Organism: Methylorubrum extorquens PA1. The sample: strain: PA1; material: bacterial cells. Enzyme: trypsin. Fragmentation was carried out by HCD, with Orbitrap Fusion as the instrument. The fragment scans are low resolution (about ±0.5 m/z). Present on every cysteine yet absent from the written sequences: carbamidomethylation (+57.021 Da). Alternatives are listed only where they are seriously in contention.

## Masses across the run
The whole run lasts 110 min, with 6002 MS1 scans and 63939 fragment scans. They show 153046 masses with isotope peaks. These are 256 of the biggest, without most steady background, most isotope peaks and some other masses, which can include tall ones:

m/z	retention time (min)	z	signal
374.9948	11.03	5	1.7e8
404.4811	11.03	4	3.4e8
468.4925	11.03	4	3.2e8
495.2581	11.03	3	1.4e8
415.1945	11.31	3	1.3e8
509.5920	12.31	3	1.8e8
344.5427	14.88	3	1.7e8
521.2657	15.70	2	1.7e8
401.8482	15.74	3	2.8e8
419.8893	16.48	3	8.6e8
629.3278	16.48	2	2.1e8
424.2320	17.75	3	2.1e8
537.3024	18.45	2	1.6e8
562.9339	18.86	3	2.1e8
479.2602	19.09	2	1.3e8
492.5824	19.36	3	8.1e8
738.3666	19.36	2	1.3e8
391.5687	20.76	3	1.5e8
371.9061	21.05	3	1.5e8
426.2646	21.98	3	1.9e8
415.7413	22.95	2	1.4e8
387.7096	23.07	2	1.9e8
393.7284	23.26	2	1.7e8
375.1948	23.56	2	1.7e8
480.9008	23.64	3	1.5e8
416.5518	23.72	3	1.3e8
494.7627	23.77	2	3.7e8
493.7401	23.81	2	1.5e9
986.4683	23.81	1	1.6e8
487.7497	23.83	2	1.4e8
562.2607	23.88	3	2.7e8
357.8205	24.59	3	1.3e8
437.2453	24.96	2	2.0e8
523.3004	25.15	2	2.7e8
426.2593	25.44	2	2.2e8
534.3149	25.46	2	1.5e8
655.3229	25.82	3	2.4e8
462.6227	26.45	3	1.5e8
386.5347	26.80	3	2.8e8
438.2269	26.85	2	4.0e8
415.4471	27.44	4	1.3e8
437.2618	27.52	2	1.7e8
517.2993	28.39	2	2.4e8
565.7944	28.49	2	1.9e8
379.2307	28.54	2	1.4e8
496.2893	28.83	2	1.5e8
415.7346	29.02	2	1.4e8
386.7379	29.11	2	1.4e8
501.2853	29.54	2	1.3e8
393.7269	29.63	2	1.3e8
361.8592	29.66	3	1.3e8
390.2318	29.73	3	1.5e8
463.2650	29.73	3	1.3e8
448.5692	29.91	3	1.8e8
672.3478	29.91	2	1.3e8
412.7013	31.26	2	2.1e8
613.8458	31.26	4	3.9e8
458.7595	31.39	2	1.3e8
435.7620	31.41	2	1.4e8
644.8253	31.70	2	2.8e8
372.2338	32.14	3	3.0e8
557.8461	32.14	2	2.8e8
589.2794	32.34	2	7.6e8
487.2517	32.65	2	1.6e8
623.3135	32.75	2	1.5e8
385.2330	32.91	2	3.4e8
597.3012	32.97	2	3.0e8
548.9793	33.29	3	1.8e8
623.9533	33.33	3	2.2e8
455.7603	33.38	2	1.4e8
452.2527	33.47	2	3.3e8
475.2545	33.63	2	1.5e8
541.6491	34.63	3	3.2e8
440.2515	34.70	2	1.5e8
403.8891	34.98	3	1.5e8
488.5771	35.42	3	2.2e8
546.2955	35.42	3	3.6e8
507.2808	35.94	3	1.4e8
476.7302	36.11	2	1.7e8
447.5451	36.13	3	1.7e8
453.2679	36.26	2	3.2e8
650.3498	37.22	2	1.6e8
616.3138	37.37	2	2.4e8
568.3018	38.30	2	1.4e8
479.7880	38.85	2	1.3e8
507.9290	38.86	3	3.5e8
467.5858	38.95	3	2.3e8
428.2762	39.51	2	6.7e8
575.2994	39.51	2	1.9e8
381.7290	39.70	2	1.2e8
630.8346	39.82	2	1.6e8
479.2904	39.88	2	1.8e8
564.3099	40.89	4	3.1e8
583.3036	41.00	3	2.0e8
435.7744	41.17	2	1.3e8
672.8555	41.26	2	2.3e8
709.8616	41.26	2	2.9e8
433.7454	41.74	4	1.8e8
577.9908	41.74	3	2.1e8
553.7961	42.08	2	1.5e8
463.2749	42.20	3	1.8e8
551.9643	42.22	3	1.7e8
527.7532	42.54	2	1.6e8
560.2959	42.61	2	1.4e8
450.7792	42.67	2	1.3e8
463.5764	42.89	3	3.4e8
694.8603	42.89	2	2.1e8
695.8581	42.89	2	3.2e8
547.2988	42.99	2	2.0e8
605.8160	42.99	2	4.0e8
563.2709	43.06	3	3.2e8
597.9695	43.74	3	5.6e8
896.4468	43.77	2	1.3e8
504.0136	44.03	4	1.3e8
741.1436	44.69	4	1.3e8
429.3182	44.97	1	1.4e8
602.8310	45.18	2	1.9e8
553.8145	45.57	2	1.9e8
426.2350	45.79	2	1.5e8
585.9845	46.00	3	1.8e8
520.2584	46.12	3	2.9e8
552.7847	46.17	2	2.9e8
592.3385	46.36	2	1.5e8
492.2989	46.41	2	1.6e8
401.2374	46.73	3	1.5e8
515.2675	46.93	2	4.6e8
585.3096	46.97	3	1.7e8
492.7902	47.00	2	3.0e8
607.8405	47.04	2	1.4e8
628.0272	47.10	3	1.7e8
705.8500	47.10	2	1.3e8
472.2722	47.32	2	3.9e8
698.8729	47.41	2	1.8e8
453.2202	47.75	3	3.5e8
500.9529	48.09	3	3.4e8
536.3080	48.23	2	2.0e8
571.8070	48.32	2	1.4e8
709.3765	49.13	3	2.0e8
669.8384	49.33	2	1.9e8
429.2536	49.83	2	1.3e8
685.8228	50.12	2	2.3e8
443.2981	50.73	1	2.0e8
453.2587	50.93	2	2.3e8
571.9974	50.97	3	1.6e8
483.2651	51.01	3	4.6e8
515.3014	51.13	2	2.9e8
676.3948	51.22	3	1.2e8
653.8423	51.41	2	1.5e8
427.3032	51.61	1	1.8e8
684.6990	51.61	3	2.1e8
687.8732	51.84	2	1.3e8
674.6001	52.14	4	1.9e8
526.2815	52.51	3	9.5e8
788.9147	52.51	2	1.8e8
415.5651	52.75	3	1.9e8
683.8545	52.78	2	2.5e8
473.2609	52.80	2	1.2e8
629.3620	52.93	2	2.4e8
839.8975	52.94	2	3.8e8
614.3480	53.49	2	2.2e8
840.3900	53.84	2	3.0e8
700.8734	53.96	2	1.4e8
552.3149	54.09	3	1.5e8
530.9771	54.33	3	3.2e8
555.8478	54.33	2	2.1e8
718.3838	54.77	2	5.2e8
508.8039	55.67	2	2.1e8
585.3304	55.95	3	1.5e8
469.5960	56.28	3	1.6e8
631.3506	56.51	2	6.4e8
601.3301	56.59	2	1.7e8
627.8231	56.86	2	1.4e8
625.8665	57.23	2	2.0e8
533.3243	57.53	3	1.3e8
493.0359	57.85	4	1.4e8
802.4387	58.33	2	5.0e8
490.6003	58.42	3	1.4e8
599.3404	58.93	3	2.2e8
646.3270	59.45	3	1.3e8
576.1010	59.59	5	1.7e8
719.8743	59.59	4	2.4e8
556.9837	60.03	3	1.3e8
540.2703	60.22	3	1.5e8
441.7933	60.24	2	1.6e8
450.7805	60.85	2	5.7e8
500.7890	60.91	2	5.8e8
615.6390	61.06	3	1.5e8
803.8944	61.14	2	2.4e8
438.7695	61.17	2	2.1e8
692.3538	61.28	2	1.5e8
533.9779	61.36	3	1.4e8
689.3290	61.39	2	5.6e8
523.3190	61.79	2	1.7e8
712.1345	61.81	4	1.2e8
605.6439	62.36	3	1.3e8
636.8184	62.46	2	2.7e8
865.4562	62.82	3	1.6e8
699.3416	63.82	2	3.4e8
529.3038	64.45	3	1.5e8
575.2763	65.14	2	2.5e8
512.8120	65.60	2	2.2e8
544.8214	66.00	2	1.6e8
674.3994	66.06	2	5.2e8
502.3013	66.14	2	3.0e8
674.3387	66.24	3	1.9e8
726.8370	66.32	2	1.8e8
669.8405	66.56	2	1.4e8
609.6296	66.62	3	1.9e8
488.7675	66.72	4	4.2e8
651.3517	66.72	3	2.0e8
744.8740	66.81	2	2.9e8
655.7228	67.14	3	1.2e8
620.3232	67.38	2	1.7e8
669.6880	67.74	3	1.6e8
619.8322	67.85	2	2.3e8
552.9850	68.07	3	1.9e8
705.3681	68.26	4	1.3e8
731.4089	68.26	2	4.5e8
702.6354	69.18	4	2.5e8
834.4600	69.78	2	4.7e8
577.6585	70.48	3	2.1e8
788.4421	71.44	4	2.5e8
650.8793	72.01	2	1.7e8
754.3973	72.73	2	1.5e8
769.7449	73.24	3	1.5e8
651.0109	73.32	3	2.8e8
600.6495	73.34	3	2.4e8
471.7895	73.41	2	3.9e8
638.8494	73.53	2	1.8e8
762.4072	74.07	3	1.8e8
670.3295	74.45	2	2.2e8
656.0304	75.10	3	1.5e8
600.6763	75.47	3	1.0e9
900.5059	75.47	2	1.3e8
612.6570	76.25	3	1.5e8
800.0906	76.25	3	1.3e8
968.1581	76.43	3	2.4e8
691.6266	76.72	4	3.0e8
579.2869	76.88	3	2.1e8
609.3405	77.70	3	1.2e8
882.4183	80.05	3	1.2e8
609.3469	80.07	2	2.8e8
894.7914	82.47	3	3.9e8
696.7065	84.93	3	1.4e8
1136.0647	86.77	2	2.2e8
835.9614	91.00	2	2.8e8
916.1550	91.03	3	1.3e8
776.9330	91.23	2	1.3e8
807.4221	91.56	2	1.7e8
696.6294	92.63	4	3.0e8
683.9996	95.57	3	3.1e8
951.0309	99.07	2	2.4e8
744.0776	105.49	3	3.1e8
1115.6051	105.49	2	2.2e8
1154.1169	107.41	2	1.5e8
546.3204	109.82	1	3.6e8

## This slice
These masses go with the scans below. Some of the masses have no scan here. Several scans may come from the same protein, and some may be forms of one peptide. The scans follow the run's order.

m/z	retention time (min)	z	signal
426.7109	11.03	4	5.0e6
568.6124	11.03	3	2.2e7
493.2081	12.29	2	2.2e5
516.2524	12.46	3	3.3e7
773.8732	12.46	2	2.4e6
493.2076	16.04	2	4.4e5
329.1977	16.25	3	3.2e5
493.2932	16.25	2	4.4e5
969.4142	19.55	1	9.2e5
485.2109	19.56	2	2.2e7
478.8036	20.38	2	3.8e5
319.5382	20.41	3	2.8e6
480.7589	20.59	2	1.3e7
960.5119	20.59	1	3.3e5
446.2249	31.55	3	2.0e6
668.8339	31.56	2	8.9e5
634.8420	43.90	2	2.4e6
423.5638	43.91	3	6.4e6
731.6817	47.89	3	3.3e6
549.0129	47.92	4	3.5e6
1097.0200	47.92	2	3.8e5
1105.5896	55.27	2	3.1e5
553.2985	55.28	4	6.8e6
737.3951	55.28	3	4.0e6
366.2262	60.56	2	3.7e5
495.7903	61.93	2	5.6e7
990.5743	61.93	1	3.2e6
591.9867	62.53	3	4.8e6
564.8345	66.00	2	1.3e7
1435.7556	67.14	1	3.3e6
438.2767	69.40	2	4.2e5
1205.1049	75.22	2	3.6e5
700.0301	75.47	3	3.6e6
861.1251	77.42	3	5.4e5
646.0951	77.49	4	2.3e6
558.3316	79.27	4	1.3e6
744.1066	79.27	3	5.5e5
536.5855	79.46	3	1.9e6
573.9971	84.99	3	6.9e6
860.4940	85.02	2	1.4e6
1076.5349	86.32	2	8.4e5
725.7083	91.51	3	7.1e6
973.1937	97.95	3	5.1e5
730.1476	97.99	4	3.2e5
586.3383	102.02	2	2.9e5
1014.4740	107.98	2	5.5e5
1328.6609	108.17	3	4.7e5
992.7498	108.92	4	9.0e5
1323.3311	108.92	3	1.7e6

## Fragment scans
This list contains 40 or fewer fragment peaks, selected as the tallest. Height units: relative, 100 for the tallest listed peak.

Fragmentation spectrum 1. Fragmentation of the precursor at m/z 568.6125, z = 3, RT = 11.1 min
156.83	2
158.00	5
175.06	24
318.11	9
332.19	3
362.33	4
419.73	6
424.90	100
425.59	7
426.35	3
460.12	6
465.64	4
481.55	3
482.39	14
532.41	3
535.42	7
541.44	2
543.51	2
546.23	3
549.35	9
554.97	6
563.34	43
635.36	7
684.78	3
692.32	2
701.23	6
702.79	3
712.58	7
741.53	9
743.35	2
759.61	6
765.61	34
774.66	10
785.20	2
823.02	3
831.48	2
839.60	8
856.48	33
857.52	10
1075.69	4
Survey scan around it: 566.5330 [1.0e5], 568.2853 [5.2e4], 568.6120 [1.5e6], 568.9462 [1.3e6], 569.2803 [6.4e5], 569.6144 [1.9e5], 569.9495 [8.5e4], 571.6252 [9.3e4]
Peaks accounted for:
mz,ion
175.06,y1
635.36,y5
318.11,y5 2+
424.90,y7 2+
482.39,y8 2+
774.66,y14 2+
541.44,b5
741.53,b7
856.48,b8
535.42,b10 2+
701.23,b13 2+
765.61,b14 2+
831.48,y7-NH3
362.33,b7-H2O 2+
857.52,b8 13C
Best candidate: RAQNAAEN[+0.9840]GRPYAER [99%]
Protein: ATP synthase gamma chain (atpG, A9W2R2, Methylorubrum extorquens)

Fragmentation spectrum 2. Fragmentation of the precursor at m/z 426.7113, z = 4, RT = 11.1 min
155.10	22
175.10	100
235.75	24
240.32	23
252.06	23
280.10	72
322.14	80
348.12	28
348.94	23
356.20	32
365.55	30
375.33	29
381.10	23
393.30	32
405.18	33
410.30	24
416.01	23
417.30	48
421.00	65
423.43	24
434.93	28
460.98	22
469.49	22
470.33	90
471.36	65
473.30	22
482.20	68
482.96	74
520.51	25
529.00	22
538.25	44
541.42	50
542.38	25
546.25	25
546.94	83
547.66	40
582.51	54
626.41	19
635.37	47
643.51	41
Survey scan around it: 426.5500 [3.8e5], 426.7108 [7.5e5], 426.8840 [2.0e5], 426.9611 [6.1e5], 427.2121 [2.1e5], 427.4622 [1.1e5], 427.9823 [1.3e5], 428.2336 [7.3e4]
Same neutral mass as scan 1, in a different charge state and at about the same time. Recurring here: that scan's b5, y1, y5 and y8 2+.
Peaks accounted for:
mz,ion
175.10,y1
375.33,y3
538.25,y4
635.37,y5
482.20,y8 2+
322.14,y8 3+
546.94,y9 2+
582.51,y10 2+
356.20,b3
470.33,b4
235.75,b4 2+
541.42,b5
Best candidate: RAQNAAEN[+0.9840]GRPYAER [95%]
Protein: ATP synthase gamma chain (atpG, A9W2R2, Methylorubrum extorquens)

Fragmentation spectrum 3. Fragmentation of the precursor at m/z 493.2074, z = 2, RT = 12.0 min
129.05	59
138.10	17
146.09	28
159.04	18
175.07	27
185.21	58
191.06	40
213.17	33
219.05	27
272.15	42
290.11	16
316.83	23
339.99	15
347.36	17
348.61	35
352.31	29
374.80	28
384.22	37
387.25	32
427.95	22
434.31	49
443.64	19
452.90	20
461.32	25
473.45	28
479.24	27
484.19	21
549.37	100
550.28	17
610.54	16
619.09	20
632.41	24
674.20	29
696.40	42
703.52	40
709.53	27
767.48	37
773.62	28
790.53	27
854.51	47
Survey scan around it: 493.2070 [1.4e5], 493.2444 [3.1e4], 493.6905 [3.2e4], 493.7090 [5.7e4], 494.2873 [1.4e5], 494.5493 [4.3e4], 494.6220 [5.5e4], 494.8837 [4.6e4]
Peaks accounted for:
mz,ion
175.07,y1
347.36,y3
434.31,y4
549.37,y5
696.40,y6
348.61,y6 2+
767.48,y7
384.22,y7 2+
854.51,y8
427.95,y8 2+
219.05,b2
290.11,b3
272.15,b3-H2O
191.06,a2
484.19,prec-H2O 2+
550.28,y5 13C
Best candidate: MSAM[+15.9949]DSATR [99%]
Protein: ATP synthase gamma chain (atpG, A9W2R2, Methylorubrum extorquens)

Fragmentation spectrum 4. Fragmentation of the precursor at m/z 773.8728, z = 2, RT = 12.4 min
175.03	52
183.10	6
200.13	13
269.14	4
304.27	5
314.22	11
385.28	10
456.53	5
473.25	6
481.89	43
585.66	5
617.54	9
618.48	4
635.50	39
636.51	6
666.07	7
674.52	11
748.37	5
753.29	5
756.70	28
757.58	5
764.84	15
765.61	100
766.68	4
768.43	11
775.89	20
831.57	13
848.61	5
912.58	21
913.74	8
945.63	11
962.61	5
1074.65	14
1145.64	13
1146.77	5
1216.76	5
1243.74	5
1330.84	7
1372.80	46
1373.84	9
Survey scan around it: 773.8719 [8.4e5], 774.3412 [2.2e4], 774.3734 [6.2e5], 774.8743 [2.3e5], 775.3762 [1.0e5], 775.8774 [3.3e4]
Relative to scan 2, the neutral mass is about 157.09 Da lighter. The peaks in common include scan 2's y1, y5 and y8 2+.
Peaks accounted for:
mz,ion
175.03,y1
304.27,y2
635.50,y5
848.61,y7
962.61,y8
481.89,y8 2+
674.52,y12 2+
200.13,b2
314.22,b3
385.28,b4
456.53,b5
756.70,b8
912.58,b9
1243.74,b12
1372.80,b13
831.57,y7-NH3
945.63,y8-NH3
1074.65,y9-NH3
1145.64,y10-NH3
1216.76,y11-NH3
1330.84,y12-NH3
183.10,b2-NH3
617.54,y11 2+ or y5-H2O
764.84,prec-H2O 2+
636.51,y5 13C
757.58,b8 13C
913.74,b9 13C
1146.77,y10-NH3 13C
1373.84,b13 13C
Best candidate: AQNAAENGRPYAER [99%]
Protein: ATP synthase gamma chain (atpG, A9W2R2, Methylorubrum extorquens)

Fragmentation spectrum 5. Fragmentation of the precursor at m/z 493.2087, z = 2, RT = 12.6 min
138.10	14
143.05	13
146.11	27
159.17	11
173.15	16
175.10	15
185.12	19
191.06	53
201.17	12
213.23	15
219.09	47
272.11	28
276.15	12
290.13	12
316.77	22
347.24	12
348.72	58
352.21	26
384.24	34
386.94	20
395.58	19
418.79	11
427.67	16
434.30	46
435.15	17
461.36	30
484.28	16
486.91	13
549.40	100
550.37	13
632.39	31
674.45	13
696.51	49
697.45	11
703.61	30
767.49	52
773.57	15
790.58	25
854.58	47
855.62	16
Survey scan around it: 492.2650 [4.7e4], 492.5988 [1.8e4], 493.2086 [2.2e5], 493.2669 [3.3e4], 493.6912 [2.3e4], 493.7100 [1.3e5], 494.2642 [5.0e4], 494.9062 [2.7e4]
Same precursor as scan 3. Recurring here: that scan's y3, y4, y5, y6, y6 2+, y7, y7 2+ and y8.
Peaks accounted for:
mz,ion
175.10,y1
276.15,y2
347.24,y3
434.30,y4
549.40,y5
696.51,y6
348.72,y6 2+
767.49,y7
384.24,y7 2+
854.58,y8
219.09,b2
290.13,b3
201.17,b2-H2O
272.11,b3-H2O
191.06,a2
484.28,prec-H2O 2+
435.15,y4 13C
550.37,y5 13C
697.45,y6 13C
855.62,y8 13C
Best candidate: MSAM[+15.9949]DSATR [99%]
Protein: ATP synthase gamma chain (atpG, A9W2R2, Methylorubrum extorquens)

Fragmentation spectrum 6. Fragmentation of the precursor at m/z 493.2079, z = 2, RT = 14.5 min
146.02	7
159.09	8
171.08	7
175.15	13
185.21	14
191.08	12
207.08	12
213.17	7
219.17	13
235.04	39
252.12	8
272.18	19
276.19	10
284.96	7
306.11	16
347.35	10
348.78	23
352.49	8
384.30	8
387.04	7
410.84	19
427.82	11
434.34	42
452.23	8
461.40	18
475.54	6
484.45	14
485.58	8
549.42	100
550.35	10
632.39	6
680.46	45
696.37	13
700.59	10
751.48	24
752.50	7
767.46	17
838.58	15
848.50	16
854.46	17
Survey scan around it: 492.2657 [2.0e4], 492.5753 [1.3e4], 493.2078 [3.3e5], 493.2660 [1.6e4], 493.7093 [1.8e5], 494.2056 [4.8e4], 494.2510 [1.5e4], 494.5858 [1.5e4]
Same precursor as scan 3, but 3 min later. Shared peaks include that scan's y4, y5, y6, y6 2+, y7, y7 2+, y8 and y8 2+.
Peaks accounted for:
mz,ion
175.15,y1
276.19,y2
347.35,y3
434.34,y4
549.42,y5
696.37,y6
348.78,y6 2+
767.46,y7
384.30,y7 2+
854.46,y8
427.82,y8 2+
219.17,b2
272.18,b3-H2O
191.08,a2
484.45,prec-H2O 2+
550.35,y5 13C
Best candidate: MSAM[+15.9949]DSATR [98%]
Protein: ATP synthase gamma chain (atpG, A9W2R2, Methylorubrum extorquens)

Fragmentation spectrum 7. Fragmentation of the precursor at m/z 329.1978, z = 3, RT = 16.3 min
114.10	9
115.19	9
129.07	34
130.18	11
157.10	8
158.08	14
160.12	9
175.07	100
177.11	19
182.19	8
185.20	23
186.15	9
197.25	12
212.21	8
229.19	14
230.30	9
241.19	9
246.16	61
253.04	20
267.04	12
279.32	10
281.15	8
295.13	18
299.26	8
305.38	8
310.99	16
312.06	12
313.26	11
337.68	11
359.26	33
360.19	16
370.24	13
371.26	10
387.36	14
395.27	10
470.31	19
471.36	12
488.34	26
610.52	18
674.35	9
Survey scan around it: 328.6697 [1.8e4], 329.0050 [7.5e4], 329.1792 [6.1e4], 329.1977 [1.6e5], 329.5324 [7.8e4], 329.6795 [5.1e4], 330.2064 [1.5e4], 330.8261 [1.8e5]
Peaks accounted for:
mz,ion
175.07,y1
246.16,y2
359.26,y3
488.34,y4
337.68,y6 2+
370.24,b4
158.08,y1-NH3
182.19,b2-H2O
305.38,b6-H2O 2+
157.10,y1-H2O or b3 2+
Best candidate: KAIGQELAR [99%]
Protein: Amidophosphoribosyltransferase (purF, A0A1S1P706, Methylorubrum extorquens)

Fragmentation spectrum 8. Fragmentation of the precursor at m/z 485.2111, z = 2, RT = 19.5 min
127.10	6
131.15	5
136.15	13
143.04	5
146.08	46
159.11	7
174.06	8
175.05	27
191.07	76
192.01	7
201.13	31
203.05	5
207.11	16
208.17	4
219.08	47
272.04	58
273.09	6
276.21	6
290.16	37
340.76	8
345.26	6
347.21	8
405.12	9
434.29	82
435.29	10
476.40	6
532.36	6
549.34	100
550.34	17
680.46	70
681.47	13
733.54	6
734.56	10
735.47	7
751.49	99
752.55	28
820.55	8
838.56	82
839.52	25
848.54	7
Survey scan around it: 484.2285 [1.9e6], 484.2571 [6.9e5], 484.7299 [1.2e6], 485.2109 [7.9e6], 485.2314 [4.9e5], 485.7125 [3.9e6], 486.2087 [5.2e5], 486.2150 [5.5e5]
Relative to scan 3, the neutral mass is about 15.99 Da lighter. Recurring here: that scan's b2, b3, y1, y3, y4 and y5. Moved by the same mass, divided by the ion's charge: that scan's y6 to 680.46, y6 2+ to 340.76, y7 to 751.49, y8 to 838.56.
Peaks accounted for:
mz,ion
175.05,y1
276.21,y2
347.21,y3
434.29,y4
549.34,y5
680.46,y6
340.76,y6 2+
751.49,y7
838.56,y8
219.08,b2
290.16,b3
532.36,y5-NH3
733.54,y7-H2O
820.55,y8-H2O
201.13,b2-H2O
272.04,b3-H2O
191.07,a2
476.40,prec-H2O 2+
435.29,y4 13C
550.34,y5 13C
681.47,y6 13C
752.55,y7 13C
839.52,y8 13C
Best candidate: MSAMDSATR [99%]
Protein: ATP synthase gamma chain (atpG, A9W2R2, Methylorubrum extorquens)

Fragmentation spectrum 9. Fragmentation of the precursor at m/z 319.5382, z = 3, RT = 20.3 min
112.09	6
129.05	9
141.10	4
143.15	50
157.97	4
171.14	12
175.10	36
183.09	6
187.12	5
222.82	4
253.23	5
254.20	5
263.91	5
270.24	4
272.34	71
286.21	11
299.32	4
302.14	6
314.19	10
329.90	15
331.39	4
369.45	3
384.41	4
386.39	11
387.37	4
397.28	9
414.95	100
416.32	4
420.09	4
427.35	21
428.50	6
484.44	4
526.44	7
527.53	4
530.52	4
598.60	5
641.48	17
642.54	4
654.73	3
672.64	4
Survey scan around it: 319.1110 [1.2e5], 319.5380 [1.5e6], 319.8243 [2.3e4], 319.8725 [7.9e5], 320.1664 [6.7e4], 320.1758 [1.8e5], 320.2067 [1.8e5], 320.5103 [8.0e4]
Peaks accounted for:
mz,ion
175.10,y1
331.39,y2
272.34,y4 2+
329.90,y5 2+
386.39,y6 2+
414.95,y7 2+
299.32,b3
427.35,y3-NH3
397.28,b4-NH3
314.19,y2-NH3 or b6 2+
428.50,y3-NH3 13C
Best candidate: KGLDVLRR [99%]
Protein: ATP synthase gamma chain (atpG, A9W2R2, Methylorubrum extorquens)

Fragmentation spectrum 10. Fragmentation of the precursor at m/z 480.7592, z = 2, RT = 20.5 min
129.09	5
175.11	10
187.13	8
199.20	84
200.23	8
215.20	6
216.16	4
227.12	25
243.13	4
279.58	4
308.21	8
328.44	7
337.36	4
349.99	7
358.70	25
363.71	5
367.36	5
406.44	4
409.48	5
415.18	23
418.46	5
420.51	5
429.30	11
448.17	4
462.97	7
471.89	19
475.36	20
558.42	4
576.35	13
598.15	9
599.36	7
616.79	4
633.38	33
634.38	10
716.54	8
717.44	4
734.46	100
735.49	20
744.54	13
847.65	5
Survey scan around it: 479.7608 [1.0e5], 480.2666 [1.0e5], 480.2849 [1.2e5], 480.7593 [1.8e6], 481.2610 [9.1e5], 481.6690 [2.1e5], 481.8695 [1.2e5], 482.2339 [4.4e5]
Peaks accounted for:
mz,ion
175.11,y1
418.46,y3
475.36,y4
576.35,y5
633.38,y6
734.46,y7
847.65,y8
227.12,b2
328.44,b3
558.42,y5-H2O
308.21,y6-H2O 2+
716.54,y7-H2O
367.36,b4-H2O
199.20,a2
471.89,prec-H2O 2+
634.38,y6 13C
735.49,y7 13C
Best candidate: LLTGTGQDR [99%]
Protein: ATP synthase gamma chain (atpG, A9W2R2, Methylorubrum extorquens)

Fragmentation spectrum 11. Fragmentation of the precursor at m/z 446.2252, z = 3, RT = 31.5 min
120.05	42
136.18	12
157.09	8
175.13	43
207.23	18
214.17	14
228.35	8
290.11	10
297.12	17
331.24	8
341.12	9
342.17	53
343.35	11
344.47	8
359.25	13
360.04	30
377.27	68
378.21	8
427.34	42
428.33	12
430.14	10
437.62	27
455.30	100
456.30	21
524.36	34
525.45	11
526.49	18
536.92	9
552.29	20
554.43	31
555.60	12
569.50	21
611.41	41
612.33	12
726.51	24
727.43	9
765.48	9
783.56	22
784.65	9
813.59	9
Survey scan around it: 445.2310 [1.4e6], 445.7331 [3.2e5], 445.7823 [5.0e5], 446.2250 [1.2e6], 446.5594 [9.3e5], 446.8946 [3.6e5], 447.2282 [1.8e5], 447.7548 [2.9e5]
Peaks accounted for:
mz,ion
175.13,y1
290.11,y2
377.27,y3
524.36,y4
611.41,y5
342.17,b3
455.30,b4
228.35,b4 2+
554.43,b5
726.51,b7
813.59,b8
157.09,y1-H2O
359.25,y3-H2O
427.34,a4
120.05,imm(F)
378.21,y3 13C
456.30,b4 13C
525.45,y4 13C
555.60,b5 13C
612.33,y5 13C
727.43,b7 13C
Best candidate: RQGLVGDSFSDR [99%]
Protein: Amidophosphoribosyltransferase (purF, A0A1S1P706, Methylorubrum extorquens)

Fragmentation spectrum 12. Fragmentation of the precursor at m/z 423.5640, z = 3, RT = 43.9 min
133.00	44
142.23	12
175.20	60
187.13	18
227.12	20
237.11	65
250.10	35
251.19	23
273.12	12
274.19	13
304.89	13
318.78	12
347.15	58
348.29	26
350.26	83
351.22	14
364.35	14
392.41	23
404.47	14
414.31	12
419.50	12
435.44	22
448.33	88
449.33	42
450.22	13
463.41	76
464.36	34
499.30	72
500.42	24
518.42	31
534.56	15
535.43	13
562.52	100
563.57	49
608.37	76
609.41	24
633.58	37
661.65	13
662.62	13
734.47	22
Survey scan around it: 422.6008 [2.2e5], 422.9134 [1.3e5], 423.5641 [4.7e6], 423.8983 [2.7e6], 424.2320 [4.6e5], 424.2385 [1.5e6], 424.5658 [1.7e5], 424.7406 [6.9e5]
Peaks accounted for:
mz,ion
175.20,y1
347.15,y3
448.33,y4
608.37,y5
304.89,y5 2+
237.11,b2
350.26,b3
463.41,b4
562.52,b5
661.65,b6
435.44,a4
351.22,b3 13C
563.57,b5 13C
609.41,y5 13C
Best candidate: VHLLVVCTGDR [99%]
Protein: ATP synthase gamma chain (atpG, A9W2R2, Methylorubrum extorquens)

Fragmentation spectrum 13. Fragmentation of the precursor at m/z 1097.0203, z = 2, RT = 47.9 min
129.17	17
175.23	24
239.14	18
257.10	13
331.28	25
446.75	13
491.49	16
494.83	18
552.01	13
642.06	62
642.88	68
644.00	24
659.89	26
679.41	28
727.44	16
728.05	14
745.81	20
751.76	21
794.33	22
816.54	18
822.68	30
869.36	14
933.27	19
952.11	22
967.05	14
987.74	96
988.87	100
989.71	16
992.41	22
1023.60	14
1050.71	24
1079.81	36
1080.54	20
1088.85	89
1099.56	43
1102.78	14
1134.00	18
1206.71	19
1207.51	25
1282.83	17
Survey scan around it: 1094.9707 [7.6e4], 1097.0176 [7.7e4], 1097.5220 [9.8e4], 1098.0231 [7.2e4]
Peaks accounted for:
mz,ion
175.23,y1
331.28,y2
987.74,y8
1102.78,y9
869.36,y15 2+
1206.71,b12
Best candidate: GQEAAGIVSYDDGVFHSERR [90%]
Protein: Amidophosphoribosyltransferase (purF, A0A1S1P706, Methylorubrum extorquens)

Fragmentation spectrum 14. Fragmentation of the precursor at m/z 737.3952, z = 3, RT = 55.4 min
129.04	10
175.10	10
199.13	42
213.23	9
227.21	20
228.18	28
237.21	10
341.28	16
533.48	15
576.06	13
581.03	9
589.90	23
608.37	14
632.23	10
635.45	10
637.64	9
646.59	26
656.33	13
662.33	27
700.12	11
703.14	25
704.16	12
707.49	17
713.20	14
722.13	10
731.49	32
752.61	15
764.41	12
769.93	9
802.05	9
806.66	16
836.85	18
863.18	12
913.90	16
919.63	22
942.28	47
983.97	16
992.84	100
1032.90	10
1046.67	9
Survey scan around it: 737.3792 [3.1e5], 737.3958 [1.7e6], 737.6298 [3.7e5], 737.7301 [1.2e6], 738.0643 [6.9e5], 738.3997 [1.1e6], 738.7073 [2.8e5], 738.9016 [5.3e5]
Peaks accounted for:
mz,ion
175.10,y1
608.37,y5
707.49,y6
806.66,y7
919.63,y8
1032.90,y9
713.20,y12 2+
863.18,y15 2+
576.06,y15 3+
913.90,y16 2+
942.28,y17 2+
992.84,y18 2+
662.33,y18 3+
700.12,y19 3+
227.21,b2
589.90,b11 2+
646.59,b12 2+
703.14,b13 2+
752.61,b14 2+
802.05,b15 2+
581.03,b11-H2O 2+
637.64,b12-H2O 2+
199.13,a2
731.49,prec-H2O 3+
Best candidate: LLTGTGQDRVHLLVVCTGDR [99%]
Protein: ATP synthase gamma chain (atpG, A9W2R2, Methylorubrum extorquens)

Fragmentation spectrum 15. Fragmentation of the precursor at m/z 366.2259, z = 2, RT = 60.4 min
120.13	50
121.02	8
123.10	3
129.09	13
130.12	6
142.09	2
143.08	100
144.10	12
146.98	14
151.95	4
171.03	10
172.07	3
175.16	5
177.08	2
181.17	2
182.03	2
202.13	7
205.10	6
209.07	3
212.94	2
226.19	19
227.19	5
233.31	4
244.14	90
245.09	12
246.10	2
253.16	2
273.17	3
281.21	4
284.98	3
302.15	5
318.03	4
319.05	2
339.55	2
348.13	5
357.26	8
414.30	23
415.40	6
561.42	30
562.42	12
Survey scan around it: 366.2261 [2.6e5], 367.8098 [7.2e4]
Peaks accounted for:
mz,ion
146.98,y1
244.14,y2
414.30,y4
561.42,y5
171.03,b2
318.03,b3
129.09,y1-H2O
226.19,y2-H2O
143.08,a2
120.13,imm(F)
415.40,y4 13C
562.42,y5 13C
Best candidate: GLFGLPK [99%]
Protein: Putative ABC transporter, ATPase (TK0001_6081, A0A2N9AZ95, Methylorubrum extorquens)

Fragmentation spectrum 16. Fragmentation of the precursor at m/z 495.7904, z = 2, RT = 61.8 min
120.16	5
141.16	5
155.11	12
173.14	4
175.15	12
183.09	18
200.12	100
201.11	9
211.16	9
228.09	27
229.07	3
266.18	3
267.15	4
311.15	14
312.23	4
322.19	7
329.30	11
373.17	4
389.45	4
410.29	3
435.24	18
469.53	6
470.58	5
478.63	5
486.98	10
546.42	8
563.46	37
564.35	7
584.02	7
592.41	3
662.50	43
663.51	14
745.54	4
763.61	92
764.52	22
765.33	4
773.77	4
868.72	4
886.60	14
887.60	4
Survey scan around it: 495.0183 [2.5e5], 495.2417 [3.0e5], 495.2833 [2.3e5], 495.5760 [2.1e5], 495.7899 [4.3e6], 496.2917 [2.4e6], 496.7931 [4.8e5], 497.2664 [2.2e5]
Peaks accounted for:
mz,ion
175.15,y1
322.19,y2
435.24,y3
563.46,y4
662.50,y5
763.61,y6
228.09,b2
329.30,b3
546.42,y4-NH3
745.54,y6-H2O
211.16,b2-NH3
311.15,b3-H2O
410.29,b4-H2O
200.12,a2
486.98,prec-H2O 2+
120.16,imm(F)
564.35,y4 13C
663.51,y5 13C
764.52,y6 13C
Best candidate: NLTVQIFR [99%]
Protein: ATP synthase gamma chain (atpG, A9W2R2, Methylorubrum extorquens)

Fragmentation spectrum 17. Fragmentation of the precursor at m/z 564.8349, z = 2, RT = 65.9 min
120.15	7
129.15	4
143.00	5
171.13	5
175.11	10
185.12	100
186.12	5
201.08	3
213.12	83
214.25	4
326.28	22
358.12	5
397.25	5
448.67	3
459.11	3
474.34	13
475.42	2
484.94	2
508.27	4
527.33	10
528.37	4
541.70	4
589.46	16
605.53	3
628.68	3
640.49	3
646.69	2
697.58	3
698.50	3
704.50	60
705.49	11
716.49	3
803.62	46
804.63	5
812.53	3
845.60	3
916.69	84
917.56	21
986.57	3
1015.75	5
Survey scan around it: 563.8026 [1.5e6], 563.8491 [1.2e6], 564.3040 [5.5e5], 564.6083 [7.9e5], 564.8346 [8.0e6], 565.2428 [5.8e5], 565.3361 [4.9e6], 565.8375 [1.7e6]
Peaks accounted for:
mz,ion
175.11,y1
474.34,y4
589.46,y5
704.50,y6
803.62,y7
916.69,y8
459.11,y8 2+
1015.75,y9
213.12,b2
326.28,b3
185.12,a2
475.42,y4 13C
705.49,y6 13C
804.63,y7 13C
917.56,y8 13C
Best candidate: IVLVDDSLVR [99%]
Protein: Amidophosphoribosyltransferase (purF, A0A1S1P706, Methylorubrum extorquens)

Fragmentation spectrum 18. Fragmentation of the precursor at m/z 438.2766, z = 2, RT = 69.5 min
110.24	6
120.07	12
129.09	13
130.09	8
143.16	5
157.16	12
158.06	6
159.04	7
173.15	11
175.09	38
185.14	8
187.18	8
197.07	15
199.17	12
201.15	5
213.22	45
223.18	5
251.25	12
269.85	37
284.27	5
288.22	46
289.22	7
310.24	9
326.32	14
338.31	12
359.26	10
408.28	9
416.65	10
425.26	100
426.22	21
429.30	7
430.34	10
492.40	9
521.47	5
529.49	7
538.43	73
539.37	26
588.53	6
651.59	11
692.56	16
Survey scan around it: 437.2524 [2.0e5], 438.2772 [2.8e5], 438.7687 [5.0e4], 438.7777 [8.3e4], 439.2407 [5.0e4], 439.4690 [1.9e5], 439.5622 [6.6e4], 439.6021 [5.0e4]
Peaks accounted for:
mz,ion
175.09,y1
288.22,y2
425.26,y3
538.43,y4
269.85,y4 2+
651.59,y5
326.32,y5 2+
338.31,b3
588.53,b5
157.16,y1-H2O
408.28,y3-NH3
521.47,y4-NH3
197.07,a2
310.24,a3
429.30,prec-H2O 2+
110.24,imm(H)
426.22,y3 13C
539.37,y4 13C
Best candidate: [-17.0265]-QLILHLR [99%]
Protein: Putative ABC transporter, ATPase (TK0001_6081, A0A2N9AZ95, Methylorubrum extorquens)

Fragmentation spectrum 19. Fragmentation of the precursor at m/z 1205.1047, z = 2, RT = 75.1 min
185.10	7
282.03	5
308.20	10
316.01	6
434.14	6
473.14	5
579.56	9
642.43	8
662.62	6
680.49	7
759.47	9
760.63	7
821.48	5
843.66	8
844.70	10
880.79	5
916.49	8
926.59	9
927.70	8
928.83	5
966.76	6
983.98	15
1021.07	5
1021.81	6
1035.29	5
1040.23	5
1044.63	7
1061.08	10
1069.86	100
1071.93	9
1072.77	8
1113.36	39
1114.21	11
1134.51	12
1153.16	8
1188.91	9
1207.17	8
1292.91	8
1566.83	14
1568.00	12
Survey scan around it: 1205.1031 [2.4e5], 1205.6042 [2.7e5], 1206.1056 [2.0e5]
Peaks accounted for:
mz,ion
759.47,y6
1044.63,y9
1566.83,y13
1021.07,y17 2+
1069.86,y18 2+
1113.36,y19 2+
185.10,b2
579.56,b6
680.49,b7
843.66,b8
662.62,b7-H2O
1568.00,y13 13C
Best candidate: IASPPITYPDFYGIDTPEREK [90%]
Protein: Amidophosphoribosyltransferase (purF, A0A1S1P706, Methylorubrum extorquens)

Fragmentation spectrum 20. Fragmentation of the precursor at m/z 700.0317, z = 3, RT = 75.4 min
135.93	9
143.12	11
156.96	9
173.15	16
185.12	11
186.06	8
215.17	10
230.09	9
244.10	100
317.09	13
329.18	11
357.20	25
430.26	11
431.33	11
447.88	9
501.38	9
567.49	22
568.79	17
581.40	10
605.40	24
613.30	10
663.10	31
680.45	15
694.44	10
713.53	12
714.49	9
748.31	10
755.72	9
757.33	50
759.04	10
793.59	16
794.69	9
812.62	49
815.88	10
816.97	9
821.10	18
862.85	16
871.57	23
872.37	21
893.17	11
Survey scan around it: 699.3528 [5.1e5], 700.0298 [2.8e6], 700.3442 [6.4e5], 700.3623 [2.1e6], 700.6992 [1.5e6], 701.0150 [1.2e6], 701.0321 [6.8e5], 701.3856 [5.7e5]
Peaks accounted for:
mz,ion
317.09,y3
430.26,y4
567.49,y5
680.45,y6
793.59,y7
663.10,y12 2+
713.53,y13 2+
821.10,y15 2+
871.57,y16 2+
173.15,b2
244.10,b3
357.20,b4
329.18,a4
694.44,prec-H2O 3+
794.69,y7 13C
Best candidate: DGAITQSTSDTEVILHLAAR [99%]
Protein: Amidophosphoribosyltransferase (purF, A0A1S1P706, Methylorubrum extorquens)

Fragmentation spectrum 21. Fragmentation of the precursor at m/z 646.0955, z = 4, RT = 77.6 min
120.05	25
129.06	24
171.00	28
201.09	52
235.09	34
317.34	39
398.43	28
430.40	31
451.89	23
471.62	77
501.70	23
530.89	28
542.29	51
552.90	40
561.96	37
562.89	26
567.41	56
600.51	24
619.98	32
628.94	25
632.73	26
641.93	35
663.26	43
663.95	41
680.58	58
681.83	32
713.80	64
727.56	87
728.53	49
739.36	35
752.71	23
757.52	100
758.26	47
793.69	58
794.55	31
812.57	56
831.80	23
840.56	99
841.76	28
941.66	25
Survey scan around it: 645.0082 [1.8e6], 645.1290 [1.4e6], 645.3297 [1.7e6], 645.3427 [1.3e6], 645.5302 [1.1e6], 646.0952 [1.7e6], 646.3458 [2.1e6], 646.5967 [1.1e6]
Relative to scan 20, this peptide measures about 483.28 Da heavier. Shared peaks include scan 20's y3, y4, y5, y6, y7, y12 2+ and y13 2+. Moved by the same mass: scan 20's b3 to 727.56 (b7 here), b4 to 840.56 (b8 here).
Peaks accounted for:
mz,ion
317.34,y3
430.40,y4
567.41,y5
680.58,y6
793.69,y7
561.96,y10 2+
663.26,y12 2+
713.80,y13 2+
727.56,b7
840.56,b8
941.66,b9
471.62,b9 2+
641.93,prec-H2O 4+
728.53,b7 13C
794.55,y7 13C
841.76,b8 13C
Best candidate: DLVRDGAITQSTSDTEVILHLAAR [90%]
Protein: Amidophosphoribosyltransferase (purF, A0A1S1P706, Methylorubrum extorquens)

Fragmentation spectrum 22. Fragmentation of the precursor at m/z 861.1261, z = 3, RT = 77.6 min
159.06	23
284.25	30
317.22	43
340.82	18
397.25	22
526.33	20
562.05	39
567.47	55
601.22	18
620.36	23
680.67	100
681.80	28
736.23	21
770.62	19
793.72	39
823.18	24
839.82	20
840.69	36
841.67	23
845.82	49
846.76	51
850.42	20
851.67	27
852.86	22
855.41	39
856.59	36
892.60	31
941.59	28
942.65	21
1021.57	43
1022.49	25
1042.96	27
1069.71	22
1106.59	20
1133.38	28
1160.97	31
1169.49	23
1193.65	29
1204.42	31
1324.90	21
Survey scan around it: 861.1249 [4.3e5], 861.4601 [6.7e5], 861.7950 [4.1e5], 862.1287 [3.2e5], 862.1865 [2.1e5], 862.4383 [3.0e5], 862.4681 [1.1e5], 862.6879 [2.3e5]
The same neutral mass as scan 21, at another charge and at about the same time. Shared peaks include scan 21's b8, b9, y3, y5, y6, y7 and y10 2+.
Peaks accounted for:
mz,ion
317.22,y3
159.06,y3 2+
567.47,y5
284.25,y5 2+
680.67,y6
340.82,y6 2+
793.72,y7
397.25,y7 2+
892.60,y8
1021.57,y9
562.05,y10 2+
1324.90,y12
823.18,y23 3+
840.69,b8
941.59,b9
1069.71,b10
845.82,b16 2+
1133.38,b21 2+
1204.42,b23 2+
620.36,b12-H2O 2+
855.41,prec-H2O 3+
681.80,y6 13C
841.67,b8 13C
942.65,b9 13C
1022.49,y9 13C
Best candidate: DLVRDGAITQSTSDTEVILHLAAR [99%]
Protein: Amidophosphoribosyltransferase (purF, A0A1S1P706, Methylorubrum extorquens)

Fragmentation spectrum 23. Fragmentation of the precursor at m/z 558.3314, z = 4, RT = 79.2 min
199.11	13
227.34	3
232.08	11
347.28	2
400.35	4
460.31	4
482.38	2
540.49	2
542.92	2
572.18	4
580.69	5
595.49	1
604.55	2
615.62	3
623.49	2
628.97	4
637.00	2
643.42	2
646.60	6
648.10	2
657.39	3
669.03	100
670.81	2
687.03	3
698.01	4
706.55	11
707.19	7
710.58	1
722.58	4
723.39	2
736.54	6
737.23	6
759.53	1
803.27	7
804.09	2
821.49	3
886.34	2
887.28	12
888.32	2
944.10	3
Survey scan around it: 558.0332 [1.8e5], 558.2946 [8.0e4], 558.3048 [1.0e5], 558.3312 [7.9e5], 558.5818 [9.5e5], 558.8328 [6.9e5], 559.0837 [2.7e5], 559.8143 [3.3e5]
Peaks accounted for:
mz,ion
232.08,y2
347.28,y3
460.31,y4
646.60,y6
698.01,y13 2+
803.27,y15 2+
669.03,y19 3+
227.34,b2
687.03,b13 2+
736.54,b14 2+
886.34,b17 2+
199.11,a2
706.55,b7-NH3 or y20 3+
Best candidate: LIGARDPLGIRPLVLGELDGR [99%]
Protein: Amidophosphoribosyltransferase (purF, A0A1S1P706, Methylorubrum extorquens)

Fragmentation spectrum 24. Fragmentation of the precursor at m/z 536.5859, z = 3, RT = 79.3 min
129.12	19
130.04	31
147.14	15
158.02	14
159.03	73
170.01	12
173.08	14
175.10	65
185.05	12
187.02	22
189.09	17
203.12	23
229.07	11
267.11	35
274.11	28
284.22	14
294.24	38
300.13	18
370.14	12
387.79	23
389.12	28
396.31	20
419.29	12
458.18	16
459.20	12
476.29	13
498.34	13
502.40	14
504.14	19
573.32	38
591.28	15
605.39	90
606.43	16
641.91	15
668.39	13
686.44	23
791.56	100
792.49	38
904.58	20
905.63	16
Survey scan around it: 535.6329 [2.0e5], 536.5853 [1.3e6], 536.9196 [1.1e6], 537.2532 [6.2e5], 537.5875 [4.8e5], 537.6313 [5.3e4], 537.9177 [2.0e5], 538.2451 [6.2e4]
Peaks accounted for: none made
Best candidate: no reliable match

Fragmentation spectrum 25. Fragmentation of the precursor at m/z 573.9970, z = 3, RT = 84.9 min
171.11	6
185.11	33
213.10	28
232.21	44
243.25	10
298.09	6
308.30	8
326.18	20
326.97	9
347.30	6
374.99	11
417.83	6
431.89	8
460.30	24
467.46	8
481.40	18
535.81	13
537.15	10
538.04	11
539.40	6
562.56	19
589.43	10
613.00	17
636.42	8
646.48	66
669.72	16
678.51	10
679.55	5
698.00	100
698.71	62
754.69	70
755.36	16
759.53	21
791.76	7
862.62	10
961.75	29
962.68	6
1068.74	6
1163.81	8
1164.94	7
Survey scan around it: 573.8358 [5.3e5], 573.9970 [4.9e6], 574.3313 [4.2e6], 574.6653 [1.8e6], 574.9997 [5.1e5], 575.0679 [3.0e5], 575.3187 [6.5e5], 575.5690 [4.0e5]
Compared with scan 23, this peptide measures about 510.33 Da lighter. Recurring here: scan 23's y2, y3, y4, y6 and y13 2+. Moved by the same mass, divided by the ion's charge: scan 23's b13 2+ to 431.89 (b8 2+ here), b14 2+ to 481.40 (b9 2+ here).
Peaks accounted for:
mz,ion
232.21,y2
347.30,y3
460.30,y4
589.43,y5
646.48,y6
759.53,y7
1068.74,y10
613.00,y11 2+
669.72,y12 2+
698.00,y13 2+
754.69,y14 2+
535.81,y15 3+
213.10,b2
326.18,b3
862.62,b8
431.89,b8 2+
961.75,b9
481.40,b9 2+
538.04,b10 2+
308.30,b3-H2O
678.51,b13-H2O 2+
185.11,a2
962.68,b9 13C
Best candidate: DPLGIRPLVLGELDGR [99%]
Protein: Amidophosphoribosyltransferase (purF, A0A1S1P706, Methylorubrum extorquens)

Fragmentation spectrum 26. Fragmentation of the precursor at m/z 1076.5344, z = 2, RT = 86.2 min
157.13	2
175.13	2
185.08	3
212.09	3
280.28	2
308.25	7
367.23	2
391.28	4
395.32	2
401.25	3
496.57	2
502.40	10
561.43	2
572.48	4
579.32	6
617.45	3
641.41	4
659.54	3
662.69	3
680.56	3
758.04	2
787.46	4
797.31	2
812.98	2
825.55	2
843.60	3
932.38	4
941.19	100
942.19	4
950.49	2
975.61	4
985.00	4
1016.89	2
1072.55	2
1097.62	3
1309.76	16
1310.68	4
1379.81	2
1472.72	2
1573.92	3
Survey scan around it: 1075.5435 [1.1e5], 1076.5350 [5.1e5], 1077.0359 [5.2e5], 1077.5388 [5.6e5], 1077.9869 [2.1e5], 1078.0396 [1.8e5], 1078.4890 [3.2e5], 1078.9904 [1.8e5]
Against scan 19, the neutral mass is about 257.14 Da lighter. Shared peaks include that scan's b7 and b8. Shifted by that mass, divided by the ion's charge: that scan's y6 to 502.40 (y4 here), y13 to 1309.76 (y11 here), y18 2+ to 941.19 (y16 2+ here).
Peaks accounted for:
mz,ion
175.13,y1
401.25,y3
502.40,y4
617.45,y5
950.49,y8
1097.62,y9
1309.76,y11
1573.92,y13
941.19,y16 2+
680.56,b7
843.60,b8
975.61,y17-H2O 2+
561.43,b6-H2O
825.55,b8-H2O
1310.68,y11 13C
Best candidate: IASPPITYPDFYGIDTPER [99%]
Protein: Amidophosphoribosyltransferase (purF, A0A1S1P706, Methylorubrum extorquens)

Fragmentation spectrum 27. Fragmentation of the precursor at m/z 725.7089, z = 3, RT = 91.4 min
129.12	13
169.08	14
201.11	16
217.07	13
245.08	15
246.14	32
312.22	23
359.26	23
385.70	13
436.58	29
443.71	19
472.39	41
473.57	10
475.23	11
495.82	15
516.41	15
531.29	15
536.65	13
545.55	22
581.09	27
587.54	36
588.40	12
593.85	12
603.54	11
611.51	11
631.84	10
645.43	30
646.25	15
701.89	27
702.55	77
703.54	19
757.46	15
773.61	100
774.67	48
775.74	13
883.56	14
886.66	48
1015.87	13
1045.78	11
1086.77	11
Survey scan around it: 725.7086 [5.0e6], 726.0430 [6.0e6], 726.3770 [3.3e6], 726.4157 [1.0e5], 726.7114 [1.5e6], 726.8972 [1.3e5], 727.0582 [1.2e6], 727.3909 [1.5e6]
Peaks accounted for:
mz,ion
246.14,y2
359.26,y3
472.39,y4
587.54,y5
702.55,y6
773.61,y7
886.66,y8
1015.87,y9
1086.77,y10
611.51,b6
436.58,b8 2+
545.55,b10 2+
581.09,b11 2+
645.43,b12 2+
757.46,b7-NH3
536.65,b10-H2O 2+
473.57,y4 13C
588.40,y5 13C
703.54,y6 13C
774.67,y7 13C
Best candidate: GNKPVDYPFAAEIADDILAR [99%]
Protein: ATP synthase gamma chain (atpG, A9W2R2, Methylorubrum extorquens)

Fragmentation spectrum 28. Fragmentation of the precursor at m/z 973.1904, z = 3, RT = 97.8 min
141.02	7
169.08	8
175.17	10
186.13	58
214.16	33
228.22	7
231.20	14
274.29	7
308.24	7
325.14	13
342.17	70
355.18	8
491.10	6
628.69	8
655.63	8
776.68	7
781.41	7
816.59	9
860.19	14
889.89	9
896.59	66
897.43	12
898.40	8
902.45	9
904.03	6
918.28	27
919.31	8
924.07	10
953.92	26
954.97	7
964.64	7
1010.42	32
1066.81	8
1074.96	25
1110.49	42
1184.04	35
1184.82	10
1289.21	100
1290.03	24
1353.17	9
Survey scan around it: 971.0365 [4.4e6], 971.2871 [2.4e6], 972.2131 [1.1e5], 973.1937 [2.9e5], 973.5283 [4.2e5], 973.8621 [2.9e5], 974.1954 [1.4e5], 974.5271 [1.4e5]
Peaks accounted for:
mz,ion
175.17,y1
655.63,y12 2+
889.89,y18 2+
918.28,y19 2+
953.92,y20 2+
1010.42,y21 2+
1074.96,y22 2+
1110.49,y23 2+
1184.04,y24 2+
1353.17,y27 2+
902.45,y27 3+
214.16,b2
342.17,b3
325.14,b3-NH3
186.13,a2
Best candidate: NVQPLFAELAGGGLAVAHNGNLTNALSIR [90%]
Protein: Amidophosphoribosyltransferase (purF, A0A1S1P706, Methylorubrum extorquens)

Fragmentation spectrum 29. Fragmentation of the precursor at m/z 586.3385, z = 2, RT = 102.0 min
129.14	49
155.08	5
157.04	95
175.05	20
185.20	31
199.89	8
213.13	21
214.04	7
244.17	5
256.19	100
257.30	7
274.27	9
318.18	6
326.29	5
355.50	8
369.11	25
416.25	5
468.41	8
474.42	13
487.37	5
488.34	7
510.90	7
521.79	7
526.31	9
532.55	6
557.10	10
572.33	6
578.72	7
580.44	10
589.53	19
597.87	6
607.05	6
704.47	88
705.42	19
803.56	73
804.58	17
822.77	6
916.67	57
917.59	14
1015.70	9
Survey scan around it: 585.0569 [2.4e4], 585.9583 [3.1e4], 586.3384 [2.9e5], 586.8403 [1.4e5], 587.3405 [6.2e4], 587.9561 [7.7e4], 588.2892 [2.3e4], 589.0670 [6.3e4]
Compared with scan 17, the neutral mass is about 43.01 Da heavier. Recurring here: scan 17's y1, y4, y5, y6, y7, y8 and y9. Shifted by that mass: scan 17's b2 to 256.19, b3 to 369.11.
Peaks accounted for:
mz,ion
175.05,y1
274.27,y2
474.42,y4
589.53,y5
704.47,y6
803.56,y7
916.67,y8
1015.70,y9
157.04,b1
256.19,b2
369.11,b3
468.41,b4
572.33,y5-NH3
129.14,a1
705.42,y6 13C
804.58,y7 13C
917.59,y8 13C
Best candidate: [+43.0058]-IVLVDDSLVR [90%]
Protein: Amidophosphoribosyltransferase (purF, A0A1S1P706, Methylorubrum extorquens)

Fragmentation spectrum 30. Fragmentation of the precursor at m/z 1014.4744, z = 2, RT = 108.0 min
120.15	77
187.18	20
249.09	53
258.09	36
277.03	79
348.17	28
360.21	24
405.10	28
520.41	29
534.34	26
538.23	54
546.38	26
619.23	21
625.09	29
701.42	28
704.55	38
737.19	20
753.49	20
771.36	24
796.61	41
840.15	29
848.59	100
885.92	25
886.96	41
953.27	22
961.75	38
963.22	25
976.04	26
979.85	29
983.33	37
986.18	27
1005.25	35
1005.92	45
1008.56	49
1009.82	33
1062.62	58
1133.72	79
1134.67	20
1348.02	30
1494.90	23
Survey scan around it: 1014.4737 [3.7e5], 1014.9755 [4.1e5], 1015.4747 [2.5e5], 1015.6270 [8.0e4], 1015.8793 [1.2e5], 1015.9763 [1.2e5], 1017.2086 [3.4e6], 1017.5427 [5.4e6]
Peaks accounted for:
mz,ion
538.23,y4
701.42,y5
848.59,y6
961.75,y7
1062.62,y8
1133.72,y9
1348.02,y11
1494.90,y12
277.03,b2
348.17,b3
405.10,b4
534.34,b5
796.61,b7
520.41,y4-H2O
249.09,a2
1005.92,prec-H2O 2+
1134.67,y9 13C
Best candidate: FEAGEFDVATLFYSEFR [99%]
Protein: ATP synthase gamma chain (atpG, A9W2R2, Methylorubrum extorquens)

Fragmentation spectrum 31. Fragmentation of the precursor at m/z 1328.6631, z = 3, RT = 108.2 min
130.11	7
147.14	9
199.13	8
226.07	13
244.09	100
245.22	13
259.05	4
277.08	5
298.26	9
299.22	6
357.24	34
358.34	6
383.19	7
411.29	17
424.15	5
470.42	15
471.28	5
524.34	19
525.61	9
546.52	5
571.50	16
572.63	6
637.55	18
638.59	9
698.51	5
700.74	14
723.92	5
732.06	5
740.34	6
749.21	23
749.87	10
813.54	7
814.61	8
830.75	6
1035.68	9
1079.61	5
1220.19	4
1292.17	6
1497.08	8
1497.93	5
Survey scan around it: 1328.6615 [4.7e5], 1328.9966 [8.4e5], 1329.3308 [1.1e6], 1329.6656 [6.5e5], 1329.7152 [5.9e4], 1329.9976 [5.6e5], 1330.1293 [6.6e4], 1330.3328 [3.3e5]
Peaks accounted for:
mz,ion
147.14,y1
244.09,y2
357.24,y3
470.42,y4
571.50,y5
813.54,y7
1497.08,y13
749.21,y13 2+
524.34,b5
637.55,b6
1035.68,b10
130.11,y1-NH3
226.07,y2-H2O
199.13,a2
700.74,y12 2+ or y6
358.34,y3 13C
471.28,y4 13C
572.63,y5 13C
638.59,b6 13C
1497.93,y13 13C
Best candidate: LIPAELPTAEGASATGAGSDAAMEFEPNEETILETLLPK [70%]; LIPAELPTAEGAAATGAGSDAAM[+15.9949]EFEPNEETILETLLPK [15%]
The evidence is split between these peptides.

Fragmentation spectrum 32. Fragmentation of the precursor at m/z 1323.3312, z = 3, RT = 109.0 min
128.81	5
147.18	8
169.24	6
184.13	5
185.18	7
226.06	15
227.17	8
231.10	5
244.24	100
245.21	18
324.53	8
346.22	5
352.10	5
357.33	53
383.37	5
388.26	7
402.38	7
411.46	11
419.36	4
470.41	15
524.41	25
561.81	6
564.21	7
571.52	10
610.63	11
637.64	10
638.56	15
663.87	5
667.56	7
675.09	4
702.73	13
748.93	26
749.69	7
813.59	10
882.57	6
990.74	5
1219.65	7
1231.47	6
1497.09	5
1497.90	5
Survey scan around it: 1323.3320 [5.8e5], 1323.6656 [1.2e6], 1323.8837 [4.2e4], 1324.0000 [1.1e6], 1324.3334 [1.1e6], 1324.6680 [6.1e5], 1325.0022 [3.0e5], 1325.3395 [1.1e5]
Peaks accounted for:
mz,ion
147.18,y1
244.24,y2
357.33,y3
470.41,y4
571.52,y5
813.59,y7
1497.09,y13
748.93,y13 2+
524.41,b5
637.64,b6
1497.90,y13 13C
Best candidate: LIPAELPTAEGAAATGAGSDAAMEFEPNEETILETLLPK [90%]
Protein: ATP synthase gamma chain (atpG, A9W2R2, Methylorubrum extorquens)

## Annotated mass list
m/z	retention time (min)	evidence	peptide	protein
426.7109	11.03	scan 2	RAQNAAEN[+0.9840]GRPYAER	atpG
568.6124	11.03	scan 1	RAQNAAEN[+0.9840]GRPYAER	atpG
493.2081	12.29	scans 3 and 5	MSAM[+15.9949]DSATR	atpG
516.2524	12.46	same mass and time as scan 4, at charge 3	AQNAAENGRPYAER	atpG
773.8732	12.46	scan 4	AQNAAENGRPYAER	atpG
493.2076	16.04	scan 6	MSAM[+15.9949]DSATR	atpG
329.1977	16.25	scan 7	KAIGQELAR	purF
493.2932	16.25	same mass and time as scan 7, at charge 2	KAIGQELAR	purF
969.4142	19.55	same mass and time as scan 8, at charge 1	MSAMDSATR	atpG
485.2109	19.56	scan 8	MSAMDSATR	atpG
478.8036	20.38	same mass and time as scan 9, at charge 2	KGLDVLRR	atpG
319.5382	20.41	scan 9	KGLDVLRR	atpG
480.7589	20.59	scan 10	LLTGTGQDR	atpG
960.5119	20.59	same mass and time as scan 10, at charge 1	LLTGTGQDR	atpG
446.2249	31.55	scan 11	RQGLVGDSFSDR	purF
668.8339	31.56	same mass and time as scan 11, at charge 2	RQGLVGDSFSDR	purF
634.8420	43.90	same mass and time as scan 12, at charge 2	VHLLVVCTGDR	atpG
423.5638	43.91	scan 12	VHLLVVCTGDR	atpG
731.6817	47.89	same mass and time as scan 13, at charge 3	GQEAAGIVSYDDGVFHSERR	purF
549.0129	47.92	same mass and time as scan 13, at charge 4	GQEAAGIVSYDDGVFHSERR	purF
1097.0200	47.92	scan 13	GQEAAGIVSYDDGVFHSERR	purF
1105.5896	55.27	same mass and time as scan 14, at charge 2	LLTGTGQDRVHLLVVCTGDR	atpG
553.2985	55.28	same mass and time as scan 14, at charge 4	LLTGTGQDRVHLLVVCTGDR	atpG
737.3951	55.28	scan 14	LLTGTGQDRVHLLVVCTGDR	atpG
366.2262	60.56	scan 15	GLFGLPK	Putative ABC transporter, ATPase (A0A2N9AZ95)
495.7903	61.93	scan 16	NLTVQIFR	atpG
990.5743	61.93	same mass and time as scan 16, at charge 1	NLTVQIFR	atpG
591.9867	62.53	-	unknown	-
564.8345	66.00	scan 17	IVLVDDSLVR	purF
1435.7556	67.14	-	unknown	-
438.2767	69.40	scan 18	[-17.0265]-QLILHLR	Putative ABC transporter, ATPase (A0A2N9AZ95)
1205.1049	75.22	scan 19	IASPPITYPDFYGIDTPEREK	purF
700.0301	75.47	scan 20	DGAITQSTSDTEVILHLAAR	purF
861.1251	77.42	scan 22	DLVRDGAITQSTSDTEVILHLAAR	purF
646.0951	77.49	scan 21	DLVRDGAITQSTSDTEVILHLAAR	purF
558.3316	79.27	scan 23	LIGARDPLGIRPLVLGELDGR	purF
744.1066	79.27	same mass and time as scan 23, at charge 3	LIGARDPLGIRPLVLGELDGR	purF
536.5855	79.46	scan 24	unknown	-
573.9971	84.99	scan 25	DPLGIRPLVLGELDGR	purF
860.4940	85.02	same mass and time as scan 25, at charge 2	DPLGIRPLVLGELDGR	purF
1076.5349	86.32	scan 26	IASPPITYPDFYGIDTPER	purF
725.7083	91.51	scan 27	GNKPVDYPFAAEIADDILAR	atpG
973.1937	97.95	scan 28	NVQPLFAELAGGGLAVAHNGNLTNALSIR	purF
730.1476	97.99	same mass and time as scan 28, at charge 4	NVQPLFAELAGGGLAVAHNGNLTNALSIR	purF
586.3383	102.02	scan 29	[+43.0058]-IVLVDDSLVR	purF
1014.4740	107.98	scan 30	FEAGEFDVATLFYSEFR	atpG
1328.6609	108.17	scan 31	LIPAELPTAEGASATGAGSDAAMEFEPNEETILETLLPK (uncertain)	-
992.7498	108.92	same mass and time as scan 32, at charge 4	LIPAELPTAEGAAATGAGSDAAMEFEPNEETILETLLPK	atpG
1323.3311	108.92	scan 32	LIPAELPTAEGAAATGAGSDAAMEFEPNEETILETLLPK	atpG

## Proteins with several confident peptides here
- Scans 1, 2, 3, 4, 5, 6, 8, 9, 10, 12, 14, 16, 27, 30 and 32: 11 peptides of ATP synthase gamma chain (atpG, A9W2R2, Methylorubrum extorquens). These scans cover residues 34-48, 69-88, 124-131, 145-181, 193-239 and 253-261 of its 296 residues.
- Scans 7, 11, 13, 17, 19, 20, 21, 22, 23, 25, 26, 28 and 29: 11 peptides of Amidophosphoribosyltransferase (purF, A0A1S1P706, Methylorubrum extorquens). These scans cover residues 50-80, 107-135, 137-160, 191-211, 283-291, 364-373 and 396-416 of its 491 residues.
- Scans 15 and 18: 2 peptides of Putative ABC transporter, ATPase (TK0001_6081, A0A2N9AZ95, Methylorubrum extorquens). These scans cover residues 104-110 and 229-235 of its 308 residues.